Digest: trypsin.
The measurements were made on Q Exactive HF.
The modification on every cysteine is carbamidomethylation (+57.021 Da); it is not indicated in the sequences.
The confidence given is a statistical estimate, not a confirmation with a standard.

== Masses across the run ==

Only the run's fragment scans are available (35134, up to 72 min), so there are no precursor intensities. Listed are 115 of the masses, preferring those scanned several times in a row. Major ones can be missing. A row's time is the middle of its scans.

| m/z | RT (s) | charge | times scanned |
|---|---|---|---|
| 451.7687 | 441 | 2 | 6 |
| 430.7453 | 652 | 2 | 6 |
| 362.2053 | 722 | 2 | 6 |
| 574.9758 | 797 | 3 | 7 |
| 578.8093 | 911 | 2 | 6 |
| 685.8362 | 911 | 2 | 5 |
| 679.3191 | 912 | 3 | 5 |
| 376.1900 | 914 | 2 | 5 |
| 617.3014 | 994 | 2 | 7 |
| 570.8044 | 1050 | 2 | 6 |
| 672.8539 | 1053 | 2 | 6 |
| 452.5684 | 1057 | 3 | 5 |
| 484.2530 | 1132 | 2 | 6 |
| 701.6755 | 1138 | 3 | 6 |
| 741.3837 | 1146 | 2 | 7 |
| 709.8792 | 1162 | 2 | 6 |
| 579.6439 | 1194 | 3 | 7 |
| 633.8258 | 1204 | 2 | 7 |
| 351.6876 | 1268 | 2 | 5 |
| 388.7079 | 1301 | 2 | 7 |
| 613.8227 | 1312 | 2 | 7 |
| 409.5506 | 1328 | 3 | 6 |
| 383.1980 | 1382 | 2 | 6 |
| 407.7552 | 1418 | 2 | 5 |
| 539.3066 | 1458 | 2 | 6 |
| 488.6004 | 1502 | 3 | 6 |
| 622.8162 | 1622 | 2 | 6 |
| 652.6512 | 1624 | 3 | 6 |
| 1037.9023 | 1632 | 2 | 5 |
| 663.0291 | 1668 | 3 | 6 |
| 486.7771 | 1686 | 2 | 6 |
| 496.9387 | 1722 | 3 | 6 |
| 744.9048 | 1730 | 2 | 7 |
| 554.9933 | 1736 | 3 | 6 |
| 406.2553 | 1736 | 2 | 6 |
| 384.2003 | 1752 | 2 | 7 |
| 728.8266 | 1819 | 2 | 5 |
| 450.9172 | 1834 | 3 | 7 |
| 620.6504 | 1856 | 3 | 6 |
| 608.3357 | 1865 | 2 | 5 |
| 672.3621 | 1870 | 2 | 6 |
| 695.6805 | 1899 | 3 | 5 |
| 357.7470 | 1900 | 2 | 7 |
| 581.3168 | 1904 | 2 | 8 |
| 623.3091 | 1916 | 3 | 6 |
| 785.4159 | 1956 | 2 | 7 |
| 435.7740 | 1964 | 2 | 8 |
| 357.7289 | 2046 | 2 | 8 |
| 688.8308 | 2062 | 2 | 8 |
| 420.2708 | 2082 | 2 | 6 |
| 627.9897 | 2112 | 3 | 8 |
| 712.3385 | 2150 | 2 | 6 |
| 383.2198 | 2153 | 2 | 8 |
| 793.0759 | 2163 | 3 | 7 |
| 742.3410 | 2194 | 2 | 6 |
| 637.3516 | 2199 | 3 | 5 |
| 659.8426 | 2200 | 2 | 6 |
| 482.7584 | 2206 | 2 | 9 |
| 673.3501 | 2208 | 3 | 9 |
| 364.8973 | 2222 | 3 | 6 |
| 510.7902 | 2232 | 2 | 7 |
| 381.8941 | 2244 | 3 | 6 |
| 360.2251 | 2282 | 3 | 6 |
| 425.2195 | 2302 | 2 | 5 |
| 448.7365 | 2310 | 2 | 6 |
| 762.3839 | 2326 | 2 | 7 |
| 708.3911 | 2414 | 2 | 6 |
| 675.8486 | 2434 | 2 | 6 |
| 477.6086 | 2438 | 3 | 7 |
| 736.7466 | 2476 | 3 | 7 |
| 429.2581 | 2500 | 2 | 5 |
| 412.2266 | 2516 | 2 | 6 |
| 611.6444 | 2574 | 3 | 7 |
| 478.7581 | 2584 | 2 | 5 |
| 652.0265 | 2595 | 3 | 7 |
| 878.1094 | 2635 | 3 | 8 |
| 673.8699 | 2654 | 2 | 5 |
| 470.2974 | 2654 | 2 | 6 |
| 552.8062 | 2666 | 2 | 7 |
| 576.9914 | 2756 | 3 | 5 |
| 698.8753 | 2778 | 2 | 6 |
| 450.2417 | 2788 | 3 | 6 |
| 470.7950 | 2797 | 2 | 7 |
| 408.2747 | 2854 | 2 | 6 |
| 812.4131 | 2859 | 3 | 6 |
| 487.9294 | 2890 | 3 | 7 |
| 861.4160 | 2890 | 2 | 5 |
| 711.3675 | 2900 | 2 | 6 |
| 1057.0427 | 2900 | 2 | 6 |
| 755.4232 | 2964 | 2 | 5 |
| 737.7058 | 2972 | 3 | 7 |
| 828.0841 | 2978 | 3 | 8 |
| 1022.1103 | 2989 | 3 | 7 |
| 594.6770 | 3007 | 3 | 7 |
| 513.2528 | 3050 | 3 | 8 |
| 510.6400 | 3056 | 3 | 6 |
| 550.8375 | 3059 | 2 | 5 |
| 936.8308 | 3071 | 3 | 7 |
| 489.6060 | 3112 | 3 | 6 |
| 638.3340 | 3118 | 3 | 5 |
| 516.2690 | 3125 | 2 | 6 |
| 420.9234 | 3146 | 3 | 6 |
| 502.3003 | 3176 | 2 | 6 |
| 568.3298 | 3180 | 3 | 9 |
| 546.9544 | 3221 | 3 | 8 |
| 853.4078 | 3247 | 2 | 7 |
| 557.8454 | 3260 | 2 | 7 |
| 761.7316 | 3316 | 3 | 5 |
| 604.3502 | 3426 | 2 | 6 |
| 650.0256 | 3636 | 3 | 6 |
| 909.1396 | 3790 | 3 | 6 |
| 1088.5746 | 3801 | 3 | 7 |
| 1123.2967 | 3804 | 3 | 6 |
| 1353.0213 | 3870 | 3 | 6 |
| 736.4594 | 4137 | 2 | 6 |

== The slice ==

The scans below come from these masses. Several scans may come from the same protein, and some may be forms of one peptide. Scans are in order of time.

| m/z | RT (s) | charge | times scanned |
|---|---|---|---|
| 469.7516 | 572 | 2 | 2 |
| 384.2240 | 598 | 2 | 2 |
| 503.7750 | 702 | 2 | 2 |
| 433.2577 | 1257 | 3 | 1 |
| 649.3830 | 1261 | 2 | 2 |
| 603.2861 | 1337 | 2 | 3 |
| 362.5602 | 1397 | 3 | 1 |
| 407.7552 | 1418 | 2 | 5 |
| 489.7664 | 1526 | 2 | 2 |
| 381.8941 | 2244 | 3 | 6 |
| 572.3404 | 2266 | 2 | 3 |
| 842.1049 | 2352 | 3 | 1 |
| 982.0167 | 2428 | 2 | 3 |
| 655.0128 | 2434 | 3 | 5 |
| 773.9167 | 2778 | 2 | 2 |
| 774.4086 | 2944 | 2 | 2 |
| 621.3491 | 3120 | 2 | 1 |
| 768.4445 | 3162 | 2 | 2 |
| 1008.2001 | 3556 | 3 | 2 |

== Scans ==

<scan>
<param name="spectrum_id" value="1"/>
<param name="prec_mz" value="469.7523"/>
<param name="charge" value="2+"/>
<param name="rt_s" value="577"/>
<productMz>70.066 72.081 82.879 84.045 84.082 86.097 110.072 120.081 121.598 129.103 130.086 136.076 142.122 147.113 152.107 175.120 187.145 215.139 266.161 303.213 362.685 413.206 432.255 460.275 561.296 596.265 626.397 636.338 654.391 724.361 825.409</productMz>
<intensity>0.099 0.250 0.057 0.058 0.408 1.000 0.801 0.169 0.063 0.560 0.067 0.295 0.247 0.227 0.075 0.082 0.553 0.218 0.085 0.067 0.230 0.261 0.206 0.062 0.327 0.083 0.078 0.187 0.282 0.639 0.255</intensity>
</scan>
Annotated peaks:
147.113	y1+
303.213	y2+
432.255	y3+
561.296	y4+
724.361	y5+
362.685	y5++
825.409	y6+
413.206	y6++
215.139	b2+
129.103	y1-H2O+
130.086	y1-NH3+
187.145	a2+
84.045	immonium E-H2O
84.082	immonium K-NH3
86.097	immonium L/I
136.076	immonium Y
Proposed peptide: LTYEERK (98%)

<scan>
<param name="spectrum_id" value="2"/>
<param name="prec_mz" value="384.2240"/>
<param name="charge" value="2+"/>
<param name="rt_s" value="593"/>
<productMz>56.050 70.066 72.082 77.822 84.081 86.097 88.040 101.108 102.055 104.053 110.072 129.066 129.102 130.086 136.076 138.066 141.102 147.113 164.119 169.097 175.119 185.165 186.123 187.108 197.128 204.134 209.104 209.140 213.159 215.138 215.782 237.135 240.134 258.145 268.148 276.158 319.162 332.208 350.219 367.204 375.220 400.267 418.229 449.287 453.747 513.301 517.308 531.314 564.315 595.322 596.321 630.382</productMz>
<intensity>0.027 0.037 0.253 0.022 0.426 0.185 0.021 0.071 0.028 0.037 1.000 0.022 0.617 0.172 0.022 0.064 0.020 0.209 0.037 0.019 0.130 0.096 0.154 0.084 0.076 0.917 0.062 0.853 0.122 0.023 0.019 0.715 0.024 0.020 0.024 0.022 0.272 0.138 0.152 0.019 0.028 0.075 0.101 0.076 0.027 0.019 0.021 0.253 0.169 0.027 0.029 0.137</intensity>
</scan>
Annotated peaks:
147.113	y1+
276.158	y2+
375.220	y3+
531.314	y5+
630.382	y6+
237.135	b2+
129.102	y1-H2O+
130.086	y1-NH3+
258.145	y2-H2O+
513.301	y5-H2O+
209.140	a2+
72.082	immonium V
84.081	immonium K-NH3
101.108	immonium K
102.055	immonium E
110.072	immonium H
Proposed peptide: HVGVVEK (75%); anything else (25%)

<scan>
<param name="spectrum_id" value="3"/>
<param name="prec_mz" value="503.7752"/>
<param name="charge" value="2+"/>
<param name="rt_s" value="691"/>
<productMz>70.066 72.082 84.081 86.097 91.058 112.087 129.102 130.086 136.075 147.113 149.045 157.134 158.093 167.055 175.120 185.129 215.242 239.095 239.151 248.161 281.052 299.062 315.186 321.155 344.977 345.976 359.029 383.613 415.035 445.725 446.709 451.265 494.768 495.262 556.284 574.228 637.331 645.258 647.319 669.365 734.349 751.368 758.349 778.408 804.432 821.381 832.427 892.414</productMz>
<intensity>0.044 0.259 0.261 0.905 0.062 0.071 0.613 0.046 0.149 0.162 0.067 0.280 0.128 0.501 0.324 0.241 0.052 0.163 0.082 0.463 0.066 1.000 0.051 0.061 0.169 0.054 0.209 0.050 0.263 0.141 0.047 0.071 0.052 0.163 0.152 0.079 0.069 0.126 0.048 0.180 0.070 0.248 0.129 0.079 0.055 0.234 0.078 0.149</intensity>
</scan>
Annotated peaks:
175.120	y1+
451.265	y3+
637.331	y5+
751.368	y6+
556.284	b5+
669.365	b6+
832.427	b7+
158.093	y1-NH3+
321.155	y2-NH3+
734.349	y6-NH3+
445.725	y7-NH3++
239.151	b2-NH3+
804.432	a7+
494.768	precursor-H2O++
495.262	precursor-NH3++
72.082	immonium V
86.097	immonium L/I
112.087	immonium R-NH3
136.075	immonium Y
Proposed peptide: VRNGELYR (95%)

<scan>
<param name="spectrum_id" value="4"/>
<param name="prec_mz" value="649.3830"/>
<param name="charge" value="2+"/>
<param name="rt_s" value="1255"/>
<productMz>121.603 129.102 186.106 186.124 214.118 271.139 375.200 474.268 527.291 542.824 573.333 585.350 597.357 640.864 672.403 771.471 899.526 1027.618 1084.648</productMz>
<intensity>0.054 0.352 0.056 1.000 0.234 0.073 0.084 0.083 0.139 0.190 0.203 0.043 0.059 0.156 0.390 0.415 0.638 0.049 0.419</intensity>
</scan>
Annotated peaks:
375.200	y3+
474.268	y4+
573.333	y5+
672.403	y6+
771.471	y7+
899.526	y8+
1027.618	y9+
1084.648	y10+
542.824	y10++
214.118	b2+
271.139	b3+
527.291	b5+
186.124	a2+
640.864	precursor-NH3++
Proposed peptide: NVGKQVVVVARE (99%)

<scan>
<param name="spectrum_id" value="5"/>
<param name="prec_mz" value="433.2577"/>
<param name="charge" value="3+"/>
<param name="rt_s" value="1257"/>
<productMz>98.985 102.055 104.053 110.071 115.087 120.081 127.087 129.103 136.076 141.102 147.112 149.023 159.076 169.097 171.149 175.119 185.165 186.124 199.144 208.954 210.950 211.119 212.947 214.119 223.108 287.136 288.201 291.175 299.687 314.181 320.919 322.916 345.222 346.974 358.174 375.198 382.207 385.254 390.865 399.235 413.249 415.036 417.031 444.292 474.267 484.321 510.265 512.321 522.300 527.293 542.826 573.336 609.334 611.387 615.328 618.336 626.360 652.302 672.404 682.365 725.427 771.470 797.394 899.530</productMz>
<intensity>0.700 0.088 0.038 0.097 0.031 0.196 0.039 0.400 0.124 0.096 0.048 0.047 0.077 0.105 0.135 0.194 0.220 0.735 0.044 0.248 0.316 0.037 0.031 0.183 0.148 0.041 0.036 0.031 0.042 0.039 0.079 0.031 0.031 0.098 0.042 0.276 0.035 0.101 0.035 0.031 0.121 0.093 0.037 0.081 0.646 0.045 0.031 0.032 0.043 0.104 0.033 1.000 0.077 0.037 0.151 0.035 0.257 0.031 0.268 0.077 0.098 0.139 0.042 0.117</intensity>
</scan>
Same neutral mass as scan 4, at another charge and at about the same time. Recurring here: that scan's b5+, y3+, y4+, y5+, y6+, y7+, y8+ and y10++.
Annotated peaks:
375.198	y3+
474.267	y4+
573.336	y5+
672.404	y6+
771.470	y7+
899.530	y8+
542.826	y10++
214.119	b2+
399.235	b4+
527.293	b5+
626.360	b6+
725.427	b7+
287.136	y2-NH3+
358.174	y3-NH3+
382.207	b4-NH3+
510.265	b5-NH3+
609.334	b6-NH3+
186.124	a2+
171.149	int(VV-CO)
199.144	int(VV)
314.181	int(GKQ)
413.249	int(VGKQ)
102.055	immonium E
Proposed peptide: NVGKQVVVVARE (99%)

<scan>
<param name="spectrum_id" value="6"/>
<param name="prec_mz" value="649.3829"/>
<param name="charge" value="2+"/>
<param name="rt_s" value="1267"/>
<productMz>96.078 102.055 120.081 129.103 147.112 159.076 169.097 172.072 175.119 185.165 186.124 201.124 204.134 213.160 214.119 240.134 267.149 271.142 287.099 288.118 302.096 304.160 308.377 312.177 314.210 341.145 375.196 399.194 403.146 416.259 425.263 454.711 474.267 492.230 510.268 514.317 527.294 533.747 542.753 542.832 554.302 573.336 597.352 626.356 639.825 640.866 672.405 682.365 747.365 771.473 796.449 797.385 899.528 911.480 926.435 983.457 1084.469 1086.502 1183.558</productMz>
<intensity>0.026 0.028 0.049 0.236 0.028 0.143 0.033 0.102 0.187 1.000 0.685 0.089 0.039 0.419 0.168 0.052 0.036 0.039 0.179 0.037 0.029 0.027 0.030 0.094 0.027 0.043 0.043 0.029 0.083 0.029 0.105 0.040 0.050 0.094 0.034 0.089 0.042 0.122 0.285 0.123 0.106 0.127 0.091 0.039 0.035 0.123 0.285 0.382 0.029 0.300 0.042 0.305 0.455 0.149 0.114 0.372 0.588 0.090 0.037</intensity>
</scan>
Same neutral mass as scan 5, at another charge and at about the same time. Recurring here: that scan's b6+, y3+, y4+, y5+, y6+, y7+, y8+ and y10++.
Annotated peaks:
304.160	y2+
375.196	y3+
474.267	y4+
573.336	y5+
672.405	y6+
771.473	y7+
899.528	y8+
514.317	y9++
542.832	y10++
214.119	b2+
271.142	b3+
527.294	b5+
626.356	b6+
510.268	b5-NH3+
186.124	a2+
640.866	precursor-NH3++
102.055	immonium E
Proposed peptide: NVGKQVVVVARE (99%)
Probable second peptide in the scan: LVTGEDGAELHR (2+, m/z 648.83): y1+ 175.119, b2+ 213.160, y2+ 312.177, b3+ 314.210, y3+ 425.263, y4+ 554.302, y6+ 682.365, y8+ 926.435, y9+ 983.457

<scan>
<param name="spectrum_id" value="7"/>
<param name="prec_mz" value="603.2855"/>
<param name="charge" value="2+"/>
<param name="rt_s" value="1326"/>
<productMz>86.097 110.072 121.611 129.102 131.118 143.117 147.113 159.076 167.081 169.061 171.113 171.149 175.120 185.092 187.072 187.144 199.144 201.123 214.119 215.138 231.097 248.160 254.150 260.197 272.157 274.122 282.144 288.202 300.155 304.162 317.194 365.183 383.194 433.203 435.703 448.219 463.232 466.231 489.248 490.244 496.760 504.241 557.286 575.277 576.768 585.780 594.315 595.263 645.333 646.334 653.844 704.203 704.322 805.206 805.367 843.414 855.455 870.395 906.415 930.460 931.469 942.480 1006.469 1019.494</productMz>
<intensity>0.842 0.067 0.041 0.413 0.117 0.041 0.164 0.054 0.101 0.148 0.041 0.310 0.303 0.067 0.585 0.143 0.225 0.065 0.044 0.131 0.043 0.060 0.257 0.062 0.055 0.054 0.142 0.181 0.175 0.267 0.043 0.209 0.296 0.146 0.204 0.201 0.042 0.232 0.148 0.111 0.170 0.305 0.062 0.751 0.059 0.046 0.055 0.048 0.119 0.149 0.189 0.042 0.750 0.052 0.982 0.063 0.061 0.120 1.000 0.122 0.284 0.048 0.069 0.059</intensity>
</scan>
Annotated peaks: nothing assigned
Proposed peptide: unidentified

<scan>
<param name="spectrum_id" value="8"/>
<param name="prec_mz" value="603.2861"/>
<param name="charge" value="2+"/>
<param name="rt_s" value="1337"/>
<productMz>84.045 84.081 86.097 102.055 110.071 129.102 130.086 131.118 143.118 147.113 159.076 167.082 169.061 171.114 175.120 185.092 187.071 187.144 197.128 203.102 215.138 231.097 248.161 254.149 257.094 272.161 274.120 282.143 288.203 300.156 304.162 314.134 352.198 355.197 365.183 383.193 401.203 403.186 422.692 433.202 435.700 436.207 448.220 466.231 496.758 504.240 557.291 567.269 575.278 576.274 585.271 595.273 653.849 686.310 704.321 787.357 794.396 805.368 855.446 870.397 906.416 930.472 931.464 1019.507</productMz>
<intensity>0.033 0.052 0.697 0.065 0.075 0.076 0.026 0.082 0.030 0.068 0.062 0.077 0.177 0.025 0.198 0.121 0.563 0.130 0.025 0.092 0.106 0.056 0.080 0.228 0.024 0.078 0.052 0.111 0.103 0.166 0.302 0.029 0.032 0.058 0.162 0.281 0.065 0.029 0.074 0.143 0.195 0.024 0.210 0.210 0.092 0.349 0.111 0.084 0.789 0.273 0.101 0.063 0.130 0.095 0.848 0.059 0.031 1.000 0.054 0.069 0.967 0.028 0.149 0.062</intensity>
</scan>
Annotated peaks: nothing assigned
Proposed peptide: not identified

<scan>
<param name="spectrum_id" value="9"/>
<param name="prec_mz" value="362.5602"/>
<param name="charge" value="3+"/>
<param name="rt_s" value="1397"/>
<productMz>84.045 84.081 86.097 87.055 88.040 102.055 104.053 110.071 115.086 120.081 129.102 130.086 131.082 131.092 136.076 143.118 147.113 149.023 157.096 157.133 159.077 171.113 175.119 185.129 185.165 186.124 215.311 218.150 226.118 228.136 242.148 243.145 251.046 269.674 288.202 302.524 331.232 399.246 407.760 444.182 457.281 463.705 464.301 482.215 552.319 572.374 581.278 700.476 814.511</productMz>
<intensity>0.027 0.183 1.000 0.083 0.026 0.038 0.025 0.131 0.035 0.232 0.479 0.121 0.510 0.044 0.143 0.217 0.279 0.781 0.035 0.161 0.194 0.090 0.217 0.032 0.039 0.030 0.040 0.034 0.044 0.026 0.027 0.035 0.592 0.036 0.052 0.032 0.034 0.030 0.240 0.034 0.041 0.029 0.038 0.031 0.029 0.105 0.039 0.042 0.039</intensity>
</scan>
Annotated peaks:
147.113	y1+
218.150	y2+
331.232	y3+
572.374	y5+
700.476	y6+
814.511	y7+
407.760	y7++
464.301	y8++
159.077	b2+
129.102	y1-H2O+
130.086	y1-NH3+
399.246	y7-NH3++
131.082	a2+
84.045	immonium Q-NH3
84.081	immonium K-NH3
86.097	immonium L/I
87.055	immonium N
Proposed peptide: SAINKLQIAK (99%)

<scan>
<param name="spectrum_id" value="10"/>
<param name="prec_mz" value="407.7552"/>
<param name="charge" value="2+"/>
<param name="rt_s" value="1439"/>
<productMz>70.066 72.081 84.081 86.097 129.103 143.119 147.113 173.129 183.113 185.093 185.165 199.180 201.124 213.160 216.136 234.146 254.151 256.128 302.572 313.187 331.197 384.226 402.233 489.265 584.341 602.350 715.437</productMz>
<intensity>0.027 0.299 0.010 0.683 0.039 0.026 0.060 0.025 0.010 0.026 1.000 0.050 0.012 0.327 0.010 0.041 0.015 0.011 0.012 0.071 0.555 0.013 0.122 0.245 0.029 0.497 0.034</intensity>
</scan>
Annotated peaks:
147.113	y1+
234.146	y2+
402.233	y4+
489.265	y5+
602.350	y6+
715.437	y7+
213.160	b2+
129.103	y1-H2O+
216.136	y2-H2O+
384.226	y4-H2O+
584.341	y6-H2O+
185.165	a2+
173.129	int(IS-CO)
183.113	int(IS-H2O)
185.093	int(SP)
201.124	int(IS)
256.128	int(SPA)
70.066	immonium P
72.081	immonium V
84.081	immonium K-NH3
86.097	immonium L/I
Proposed peptide: VIISPASK (90%)

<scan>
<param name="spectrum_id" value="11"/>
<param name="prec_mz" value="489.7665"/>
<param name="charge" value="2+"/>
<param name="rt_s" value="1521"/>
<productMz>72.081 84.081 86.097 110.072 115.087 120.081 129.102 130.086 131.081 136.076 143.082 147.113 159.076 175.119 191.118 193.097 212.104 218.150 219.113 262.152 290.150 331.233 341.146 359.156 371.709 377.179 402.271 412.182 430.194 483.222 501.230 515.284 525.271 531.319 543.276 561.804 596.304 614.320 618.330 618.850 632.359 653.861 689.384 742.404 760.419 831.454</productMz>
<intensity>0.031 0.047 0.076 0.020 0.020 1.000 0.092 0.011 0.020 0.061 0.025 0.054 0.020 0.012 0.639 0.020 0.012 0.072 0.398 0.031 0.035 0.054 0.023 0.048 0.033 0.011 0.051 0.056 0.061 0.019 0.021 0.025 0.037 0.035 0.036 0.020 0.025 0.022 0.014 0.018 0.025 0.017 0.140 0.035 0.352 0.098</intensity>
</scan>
Annotated peaks: nothing assigned
Proposed peptide: no confident match

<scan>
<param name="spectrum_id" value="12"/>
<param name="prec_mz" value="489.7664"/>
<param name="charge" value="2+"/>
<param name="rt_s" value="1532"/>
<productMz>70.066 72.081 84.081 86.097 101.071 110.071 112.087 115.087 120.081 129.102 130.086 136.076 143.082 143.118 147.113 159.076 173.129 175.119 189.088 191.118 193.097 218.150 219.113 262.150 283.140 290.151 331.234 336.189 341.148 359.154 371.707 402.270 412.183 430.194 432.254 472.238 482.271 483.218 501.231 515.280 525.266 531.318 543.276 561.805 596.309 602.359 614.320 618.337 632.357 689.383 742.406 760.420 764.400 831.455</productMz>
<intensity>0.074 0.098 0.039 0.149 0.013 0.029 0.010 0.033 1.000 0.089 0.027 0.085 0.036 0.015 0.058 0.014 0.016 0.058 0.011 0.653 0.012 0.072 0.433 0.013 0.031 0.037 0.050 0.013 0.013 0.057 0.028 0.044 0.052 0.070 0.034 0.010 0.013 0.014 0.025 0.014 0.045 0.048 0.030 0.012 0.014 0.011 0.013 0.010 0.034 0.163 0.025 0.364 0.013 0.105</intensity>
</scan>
Annotated peaks: nothing assigned
Proposed peptide: none found

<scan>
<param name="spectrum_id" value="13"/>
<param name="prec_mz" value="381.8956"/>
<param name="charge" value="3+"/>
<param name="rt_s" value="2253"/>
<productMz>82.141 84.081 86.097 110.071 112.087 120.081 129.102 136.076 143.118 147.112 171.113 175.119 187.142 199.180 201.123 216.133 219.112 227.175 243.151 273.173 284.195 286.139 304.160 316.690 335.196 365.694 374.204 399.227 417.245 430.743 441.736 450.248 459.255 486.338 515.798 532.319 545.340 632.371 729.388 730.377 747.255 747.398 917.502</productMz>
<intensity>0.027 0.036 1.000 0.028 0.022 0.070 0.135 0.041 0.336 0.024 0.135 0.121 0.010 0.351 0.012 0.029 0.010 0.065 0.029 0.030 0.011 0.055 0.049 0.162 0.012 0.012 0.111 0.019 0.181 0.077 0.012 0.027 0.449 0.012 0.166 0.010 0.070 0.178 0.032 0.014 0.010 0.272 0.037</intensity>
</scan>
Annotated peaks:
175.119	y1+
304.160	y2+
417.245	y3+
545.340	y4+
273.173	y4++
632.371	y5+
316.690	y5++
747.398	y6+
374.204	y6++
430.743	y7++
917.502	y8+
459.255	y8++
515.798	y9++
227.175	b2+
284.195	b3+
729.388	y6-H2O+
730.377	y6-NH3+
450.248	y8-H2O++
199.180	a2+
143.118	int(LG-CO)
171.113	int(LG)
216.133	int(SK)
286.139	int(GLD)
84.081	immonium K-NH3
86.097	immonium L/I
112.087	immonium R-NH3
Proposed peptide: ILGLDSKIER (99%)

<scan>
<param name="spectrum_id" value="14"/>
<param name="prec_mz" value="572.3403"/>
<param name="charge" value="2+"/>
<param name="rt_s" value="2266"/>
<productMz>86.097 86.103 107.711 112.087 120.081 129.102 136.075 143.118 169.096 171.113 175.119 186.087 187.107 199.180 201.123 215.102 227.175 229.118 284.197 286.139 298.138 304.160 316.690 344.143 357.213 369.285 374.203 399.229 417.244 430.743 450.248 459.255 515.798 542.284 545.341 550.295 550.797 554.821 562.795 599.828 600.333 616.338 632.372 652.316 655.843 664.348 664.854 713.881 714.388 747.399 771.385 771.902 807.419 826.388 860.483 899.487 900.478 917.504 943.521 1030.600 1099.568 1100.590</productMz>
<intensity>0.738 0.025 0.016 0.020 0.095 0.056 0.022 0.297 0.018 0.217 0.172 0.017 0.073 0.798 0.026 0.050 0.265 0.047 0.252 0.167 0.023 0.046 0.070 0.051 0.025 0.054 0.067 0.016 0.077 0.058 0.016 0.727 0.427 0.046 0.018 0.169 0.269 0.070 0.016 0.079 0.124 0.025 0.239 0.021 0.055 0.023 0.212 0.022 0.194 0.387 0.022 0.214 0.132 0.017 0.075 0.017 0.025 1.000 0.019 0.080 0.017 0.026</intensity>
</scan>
Same neutral mass as scan 13, in a different charge state and at about the same time. The peaks in common include scan 13's y5+, y5++, y6+, y6++, y7++, y8+, y8++ and y9++.
Annotated peaks:
175.119	y1+
304.160	y2+
417.244	y3+
545.341	y4+
632.372	y5+
316.690	y5++
747.399	y6+
374.203	y6++
860.483	y7+
430.743	y7++
917.504	y8+
459.255	y8++
515.798	y9++
227.175	b2+
284.197	b3+
899.487	y8-H2O+
900.478	y8-NH3+
450.248	y8-H2O++
199.180	a2+
143.118	int(LG-CO)
171.113	int(LG)
201.123	int(LD-CO)
229.118	int(LD)
286.139	int(GLD)
86.097	immonium L/I
112.087	immonium R-NH3
Proposed peptide: ILGLDSKIER (99%)

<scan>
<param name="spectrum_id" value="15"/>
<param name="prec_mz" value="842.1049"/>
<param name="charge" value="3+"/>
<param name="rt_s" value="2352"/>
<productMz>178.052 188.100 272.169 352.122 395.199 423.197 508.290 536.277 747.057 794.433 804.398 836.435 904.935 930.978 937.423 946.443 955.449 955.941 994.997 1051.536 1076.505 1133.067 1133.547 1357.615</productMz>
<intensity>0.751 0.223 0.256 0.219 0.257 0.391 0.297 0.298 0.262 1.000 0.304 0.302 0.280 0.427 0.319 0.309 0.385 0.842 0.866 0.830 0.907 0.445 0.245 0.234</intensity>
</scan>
Annotated peaks: nothing assigned
Proposed peptide: unassigned

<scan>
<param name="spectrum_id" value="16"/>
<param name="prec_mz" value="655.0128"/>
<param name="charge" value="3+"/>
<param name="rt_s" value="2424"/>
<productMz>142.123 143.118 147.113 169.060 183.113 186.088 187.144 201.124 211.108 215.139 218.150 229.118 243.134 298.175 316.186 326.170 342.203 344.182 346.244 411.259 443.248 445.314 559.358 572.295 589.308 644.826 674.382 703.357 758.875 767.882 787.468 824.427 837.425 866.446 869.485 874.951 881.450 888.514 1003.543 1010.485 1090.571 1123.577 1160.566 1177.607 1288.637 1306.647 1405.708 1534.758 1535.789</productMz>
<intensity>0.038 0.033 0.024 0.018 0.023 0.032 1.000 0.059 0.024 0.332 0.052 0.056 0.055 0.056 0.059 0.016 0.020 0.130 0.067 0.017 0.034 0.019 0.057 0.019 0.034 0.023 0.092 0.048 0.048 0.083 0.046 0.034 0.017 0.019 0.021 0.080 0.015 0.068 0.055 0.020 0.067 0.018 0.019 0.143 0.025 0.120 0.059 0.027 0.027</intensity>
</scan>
Annotated peaks:
147.113	y1+
218.150	y2+
346.244	y3+
445.314	y4+
559.358	y5+
674.382	y6+
787.468	y7+
888.514	y8+
1003.543	y9+
1090.571	y10+
1177.607	y11+
589.308	y11++
1306.647	y12+
1405.708	y13+
703.357	y13++
1534.758	y14+
767.882	y14++
824.427	y15++
874.951	y16++
215.139	b2+
316.186	b3+
201.124	y2-NH3+
1160.566	y11-NH3+
1288.637	y12-H2O+
644.826	y12-H2O++
758.875	y14-H2O++
298.175	b3-H2O+
411.259	b4-H2O+
187.144	a2+
211.108	int(EV-H2O)
229.118	int(EV)
243.134	int(LE)
326.170	int(TLE-H2O)
342.203	int(LEV)
344.182	int(TLE)
443.248	int(TLEV)
Proposed peptide: TITLEVESSDTIDNVKAK (99%)

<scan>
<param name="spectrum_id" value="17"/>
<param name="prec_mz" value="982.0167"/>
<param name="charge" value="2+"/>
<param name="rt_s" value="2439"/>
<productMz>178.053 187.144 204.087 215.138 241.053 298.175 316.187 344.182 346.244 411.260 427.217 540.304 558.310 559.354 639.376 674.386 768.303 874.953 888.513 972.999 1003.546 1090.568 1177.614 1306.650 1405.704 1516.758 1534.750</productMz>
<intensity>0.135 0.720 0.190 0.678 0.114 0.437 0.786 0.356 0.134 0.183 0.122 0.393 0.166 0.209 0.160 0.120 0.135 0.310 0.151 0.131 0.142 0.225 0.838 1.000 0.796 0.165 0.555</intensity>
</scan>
Same neutral mass as scan 16, at another charge and at about the same time. The peaks in common include scan 16's y8+, y9+, y10+, y11+, y12+, y13+, y14+ and y16++.
Annotated peaks:
346.244	y3+
559.354	y5+
674.386	y6+
888.513	y8+
1003.546	y9+
1090.568	y10+
1177.614	y11+
1306.650	y12+
1405.704	y13+
1534.750	y14+
874.953	y16++
215.138	b2+
316.187	b3+
558.310	b5+
1516.758	y14-H2O+
298.175	b3-H2O+
411.260	b4-H2O+
540.304	b5-H2O+
639.376	b6-H2O+
187.144	a2+
972.999	precursor-H2O++
344.182	int(TLE)
Proposed peptide: TITLEVESSDTIDNVKAK (99%)

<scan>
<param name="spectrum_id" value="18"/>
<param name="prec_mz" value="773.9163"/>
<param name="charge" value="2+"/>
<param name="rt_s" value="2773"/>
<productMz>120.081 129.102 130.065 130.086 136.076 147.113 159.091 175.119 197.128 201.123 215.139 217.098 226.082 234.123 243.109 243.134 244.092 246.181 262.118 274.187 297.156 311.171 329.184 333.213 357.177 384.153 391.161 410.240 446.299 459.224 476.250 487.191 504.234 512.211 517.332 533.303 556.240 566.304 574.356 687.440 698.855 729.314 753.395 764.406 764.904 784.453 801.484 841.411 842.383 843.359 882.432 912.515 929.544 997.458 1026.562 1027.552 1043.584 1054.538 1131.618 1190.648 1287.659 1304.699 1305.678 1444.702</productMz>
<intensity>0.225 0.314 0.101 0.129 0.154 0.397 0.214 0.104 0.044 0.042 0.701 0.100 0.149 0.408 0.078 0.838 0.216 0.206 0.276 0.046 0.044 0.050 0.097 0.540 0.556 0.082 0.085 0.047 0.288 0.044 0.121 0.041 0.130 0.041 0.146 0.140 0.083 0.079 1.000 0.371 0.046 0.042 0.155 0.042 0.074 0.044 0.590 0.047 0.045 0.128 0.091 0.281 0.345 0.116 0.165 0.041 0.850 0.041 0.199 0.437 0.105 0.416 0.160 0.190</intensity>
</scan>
Annotated peaks:
147.113	y1+
246.181	y2+
333.213	y3+
446.299	y4+
517.332	y5+
574.356	y6+
687.440	y7+
801.484	y8+
929.544	y9+
1043.584	y10+
1190.648	y11+
1304.699	y12+
243.134	b2+
357.177	b3+
129.102	y1-H2O+
130.086	y1-NH3+
784.453	y8-NH3+
912.515	y9-NH3+
1026.562	y10-NH3+
1287.659	y12-NH3+
729.314	b6-NH3+
842.383	b7-H2O+
843.359	b7-NH3+
215.139	a2+
329.184	a3+
764.904	precursor-H2O++
201.123	int(LS)
226.082	int(EN-H2O)
234.123	int(NF-CO)
243.109	int(NQ)
244.092	int(EN)
262.118	int(NF)
391.161	int(ENF)
120.081	immonium F
Proposed peptide: IENFNQNIGALSVK (99%)

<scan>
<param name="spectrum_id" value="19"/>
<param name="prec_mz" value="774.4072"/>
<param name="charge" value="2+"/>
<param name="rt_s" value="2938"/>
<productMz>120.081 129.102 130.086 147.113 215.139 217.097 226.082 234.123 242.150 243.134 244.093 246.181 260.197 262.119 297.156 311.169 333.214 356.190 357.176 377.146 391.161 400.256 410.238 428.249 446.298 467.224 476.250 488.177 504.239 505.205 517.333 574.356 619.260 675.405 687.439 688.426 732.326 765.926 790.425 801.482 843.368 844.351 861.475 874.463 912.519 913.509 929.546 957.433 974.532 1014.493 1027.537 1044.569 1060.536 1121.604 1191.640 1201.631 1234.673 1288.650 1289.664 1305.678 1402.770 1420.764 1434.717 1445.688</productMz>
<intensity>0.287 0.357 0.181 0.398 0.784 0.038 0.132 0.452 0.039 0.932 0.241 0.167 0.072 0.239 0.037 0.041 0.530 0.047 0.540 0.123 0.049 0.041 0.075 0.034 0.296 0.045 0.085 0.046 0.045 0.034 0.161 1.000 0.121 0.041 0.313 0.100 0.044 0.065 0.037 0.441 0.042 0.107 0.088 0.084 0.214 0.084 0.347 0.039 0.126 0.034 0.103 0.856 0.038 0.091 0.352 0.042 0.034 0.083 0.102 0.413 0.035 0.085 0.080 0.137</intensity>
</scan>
Relative to scan 18, this peptide measures about 0.98 Da heavier. The peaks in common include scan 18's y2+, y3+, y4+, y5+, y6+, y7+, y8+ and y9+. Shifted by that mass: that scan's y10+ to 1044.569, y11+ to 1191.640, y12+ to 1305.678.
Annotated peaks:
147.113	y1+
246.181	y2+
333.214	y3+
446.298	y4+
517.333	y5+
574.356	y6+
687.439	y7+
801.482	y8+
929.546	y9+
1044.569	y10+
1191.640	y11+
1305.678	y12+
1434.717	y13+
243.134	b2+
357.176	b3+
129.102	y1-H2O+
130.086	y1-NH3+
912.519	y9-NH3+
1027.537	y10-NH3+
1288.650	y12-NH3+
843.368	b7-H2O+
844.351	b7-NH3+
957.433	b8-NH3+
215.139	a2+
226.082	int(EN-H2O)
234.123	int(NF-CO)
242.150	int(IGA)
244.093	int(EN)
262.119	int(NF)
356.190	int(QNI)
377.146	int(NFN(+0.98))
391.161	int(ENF)
505.205	int(NFN(+0.98)Q)
120.081	immonium F
1289.664	y12-NH3+ isotope
Proposed peptide: IENFN(+0.98)QNIGALSVK (99%)

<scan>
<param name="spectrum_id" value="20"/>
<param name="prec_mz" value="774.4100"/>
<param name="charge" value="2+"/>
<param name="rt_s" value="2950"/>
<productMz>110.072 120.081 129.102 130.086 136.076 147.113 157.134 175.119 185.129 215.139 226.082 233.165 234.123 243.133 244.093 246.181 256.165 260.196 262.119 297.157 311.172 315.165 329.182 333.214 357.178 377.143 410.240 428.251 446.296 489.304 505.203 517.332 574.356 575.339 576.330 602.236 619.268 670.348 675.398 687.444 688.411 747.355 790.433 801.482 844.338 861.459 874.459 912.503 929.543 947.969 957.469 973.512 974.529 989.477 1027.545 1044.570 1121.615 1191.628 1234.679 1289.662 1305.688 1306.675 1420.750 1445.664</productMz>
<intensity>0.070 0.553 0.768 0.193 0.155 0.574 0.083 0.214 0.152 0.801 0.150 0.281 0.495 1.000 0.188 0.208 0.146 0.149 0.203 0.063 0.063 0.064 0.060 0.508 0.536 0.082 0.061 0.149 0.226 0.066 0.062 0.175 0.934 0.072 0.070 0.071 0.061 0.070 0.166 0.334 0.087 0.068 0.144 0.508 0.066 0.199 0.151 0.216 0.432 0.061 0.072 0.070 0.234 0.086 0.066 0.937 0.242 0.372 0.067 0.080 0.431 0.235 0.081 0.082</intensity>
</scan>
Same precursor as scan 19 and at about the same time. Shared peaks include scan 19's y5+, y6+, y7+, y8+, y9+, y10+, y11+ and y12+.
Annotated peaks:
147.113	y1+
246.181	y2+
333.214	y3+
446.296	y4+
517.332	y5+
574.356	y6+
687.444	y7+
801.482	y8+
929.543	y9+
1044.570	y10+
1191.628	y11+
1305.688	y12+
243.133	b2+
357.178	b3+
619.268	b5+
129.102	y1-H2O+
130.086	y1-NH3+
912.503	y9-NH3+
1027.545	y10-NH3+
602.236	b5-NH3+
844.338	b7-NH3+
215.139	a2+
329.182	a3+
157.134	int(AL-CO)
185.129	int(AL)
226.082	int(EN-H2O)
234.123	int(NF-CO)
244.093	int(EN)
262.119	int(NF)
377.143	int(NFN(+0.98))
505.203	int(NFN(+0.98)Q)
120.081	immonium F
Proposed peptide: IENFN(+0.98)QNIGALSVK (99%)

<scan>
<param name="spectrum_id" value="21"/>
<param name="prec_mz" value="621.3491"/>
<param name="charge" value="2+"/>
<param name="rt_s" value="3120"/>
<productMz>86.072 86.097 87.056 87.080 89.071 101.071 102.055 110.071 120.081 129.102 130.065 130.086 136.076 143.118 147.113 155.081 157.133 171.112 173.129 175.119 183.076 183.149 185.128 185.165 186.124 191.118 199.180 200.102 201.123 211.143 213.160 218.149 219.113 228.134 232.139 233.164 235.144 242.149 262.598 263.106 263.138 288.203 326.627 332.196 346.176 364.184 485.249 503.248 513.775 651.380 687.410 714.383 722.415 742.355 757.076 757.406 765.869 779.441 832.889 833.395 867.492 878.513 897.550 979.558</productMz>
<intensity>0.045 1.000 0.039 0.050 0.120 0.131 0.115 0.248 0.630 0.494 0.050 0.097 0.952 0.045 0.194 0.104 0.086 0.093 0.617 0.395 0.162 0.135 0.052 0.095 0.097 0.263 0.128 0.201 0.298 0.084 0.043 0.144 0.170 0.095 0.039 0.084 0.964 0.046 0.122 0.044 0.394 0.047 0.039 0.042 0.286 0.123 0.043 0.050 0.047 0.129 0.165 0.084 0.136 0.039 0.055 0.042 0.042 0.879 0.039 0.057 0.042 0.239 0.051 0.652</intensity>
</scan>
Annotated peaks:
175.119	y1+
288.203	y2+
651.380	y5+
722.415	y6+
779.441	y7+
878.513	y8+
979.558	y9+
263.138	b2+
364.184	b3+
346.176	b3-H2O+
235.144	a2+
173.129	int(VT-CO)
201.123	int(VT)
228.134	int(VGA)
86.097	immonium L/I
136.076	immonium Y
Proposed peptide: YVTVGAYSLLR (99%)

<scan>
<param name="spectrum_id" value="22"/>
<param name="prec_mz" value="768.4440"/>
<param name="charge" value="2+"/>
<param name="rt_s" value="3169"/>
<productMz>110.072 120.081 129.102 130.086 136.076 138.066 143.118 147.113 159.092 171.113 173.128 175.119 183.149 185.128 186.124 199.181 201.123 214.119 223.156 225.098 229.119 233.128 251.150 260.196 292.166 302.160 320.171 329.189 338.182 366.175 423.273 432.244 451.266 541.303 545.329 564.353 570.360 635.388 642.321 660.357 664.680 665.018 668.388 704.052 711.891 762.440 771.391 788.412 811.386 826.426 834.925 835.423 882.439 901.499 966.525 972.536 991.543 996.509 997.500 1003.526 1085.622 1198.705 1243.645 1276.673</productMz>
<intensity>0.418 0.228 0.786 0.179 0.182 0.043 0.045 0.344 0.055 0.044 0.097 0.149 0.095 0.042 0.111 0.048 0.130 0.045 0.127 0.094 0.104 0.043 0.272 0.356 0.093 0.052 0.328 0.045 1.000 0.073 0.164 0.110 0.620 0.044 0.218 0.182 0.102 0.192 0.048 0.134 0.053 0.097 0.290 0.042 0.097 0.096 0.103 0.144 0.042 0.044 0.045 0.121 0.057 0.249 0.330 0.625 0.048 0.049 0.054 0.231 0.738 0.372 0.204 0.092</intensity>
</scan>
Annotated peaks:
175.119	y1+
972.536	y8+
1085.622	y9+
1198.705	y10+
225.098	b2+
338.182	b3+
451.266	b4+
564.353	b5+
320.171	b3-H2O+
423.273	a4+
173.128	int(SL-CO)
186.124	int(KG)
201.123	int(SL)
223.156	int(LH-CO)
251.150	int(LH)
110.072	immonium H
Proposed peptide: HSLLLM(+15.99)KGSLHKR (40%); anything else (60%)

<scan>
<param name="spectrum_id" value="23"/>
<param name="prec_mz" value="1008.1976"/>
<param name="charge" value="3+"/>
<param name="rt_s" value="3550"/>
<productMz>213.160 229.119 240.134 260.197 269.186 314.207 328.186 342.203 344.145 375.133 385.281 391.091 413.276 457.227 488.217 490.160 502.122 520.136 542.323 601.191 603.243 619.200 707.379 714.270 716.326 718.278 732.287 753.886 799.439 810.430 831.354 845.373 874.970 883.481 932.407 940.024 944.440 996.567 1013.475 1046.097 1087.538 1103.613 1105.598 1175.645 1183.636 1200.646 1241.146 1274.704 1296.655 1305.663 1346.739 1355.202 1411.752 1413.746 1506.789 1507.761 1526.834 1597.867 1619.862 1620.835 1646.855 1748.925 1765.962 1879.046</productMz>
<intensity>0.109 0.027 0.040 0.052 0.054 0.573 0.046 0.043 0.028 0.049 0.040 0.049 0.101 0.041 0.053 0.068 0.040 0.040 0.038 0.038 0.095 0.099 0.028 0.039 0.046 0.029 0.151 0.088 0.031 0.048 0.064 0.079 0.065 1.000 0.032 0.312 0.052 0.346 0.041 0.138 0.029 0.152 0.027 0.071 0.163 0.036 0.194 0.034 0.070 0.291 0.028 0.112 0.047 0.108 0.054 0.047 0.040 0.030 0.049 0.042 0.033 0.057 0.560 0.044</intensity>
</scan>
Annotated peaks:
260.197	y2+
1087.538	y9+
1200.646	y10+
1413.746	y13+
707.379	y13++
1526.834	y14+
1597.867	y15+
799.439	y15++
1765.962	y17+
883.481	y17++
1046.097	y20++
1183.636	y22++
1241.146	y23++
1305.663	y24++
1355.202	y25++
1411.752	y26++
314.207	b3+
413.276	b4+
542.323	b5+
932.407	b8+
1103.613	b21++
1748.925	y17-NH3+
874.970	y17-NH3++
1296.655	y24-H2O++
385.281	a4+
213.160	int(LV)
229.119	int(VE)
240.134	int(PAA)
342.203	int(LVE)
344.145	int(VED)
391.091	int(DCD)
457.227	int(LVED)
520.136	int(EDCD)
Proposed peptide: SILVEDCDILVPAALGGVINRENANEIK (95%)

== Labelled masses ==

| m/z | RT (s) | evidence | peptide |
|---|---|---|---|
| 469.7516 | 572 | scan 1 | LTYEERK |
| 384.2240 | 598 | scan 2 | HVGVVEK (uncertain) |
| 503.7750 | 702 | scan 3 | VRNGELYR |
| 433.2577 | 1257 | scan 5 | NVGKQVVVVARE |
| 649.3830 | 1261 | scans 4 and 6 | NVGKQVVVVARE |
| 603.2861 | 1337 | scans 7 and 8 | no label |
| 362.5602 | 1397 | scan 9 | SAINKLQIAK |
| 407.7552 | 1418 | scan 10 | VIISPASK |
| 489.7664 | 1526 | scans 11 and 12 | no label |
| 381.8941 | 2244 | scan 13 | ILGLDSKIER |
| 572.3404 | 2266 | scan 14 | ILGLDSKIER |
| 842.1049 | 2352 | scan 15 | no label |
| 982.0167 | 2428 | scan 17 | TITLEVESSDTIDNVKAK |
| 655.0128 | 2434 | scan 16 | TITLEVESSDTIDNVKAK |
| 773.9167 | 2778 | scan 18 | IENFNQNIGALSVK |
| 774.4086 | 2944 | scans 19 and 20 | IENFN(+0.98)QNIGALSVK |
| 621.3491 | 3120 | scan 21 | YVTVGAYSLLR |
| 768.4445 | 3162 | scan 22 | HSLLLM(+15.99)KGSLHKR (only a guess) |
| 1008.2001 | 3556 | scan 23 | SILVEDCDILVPAALGGVINRENANEIK |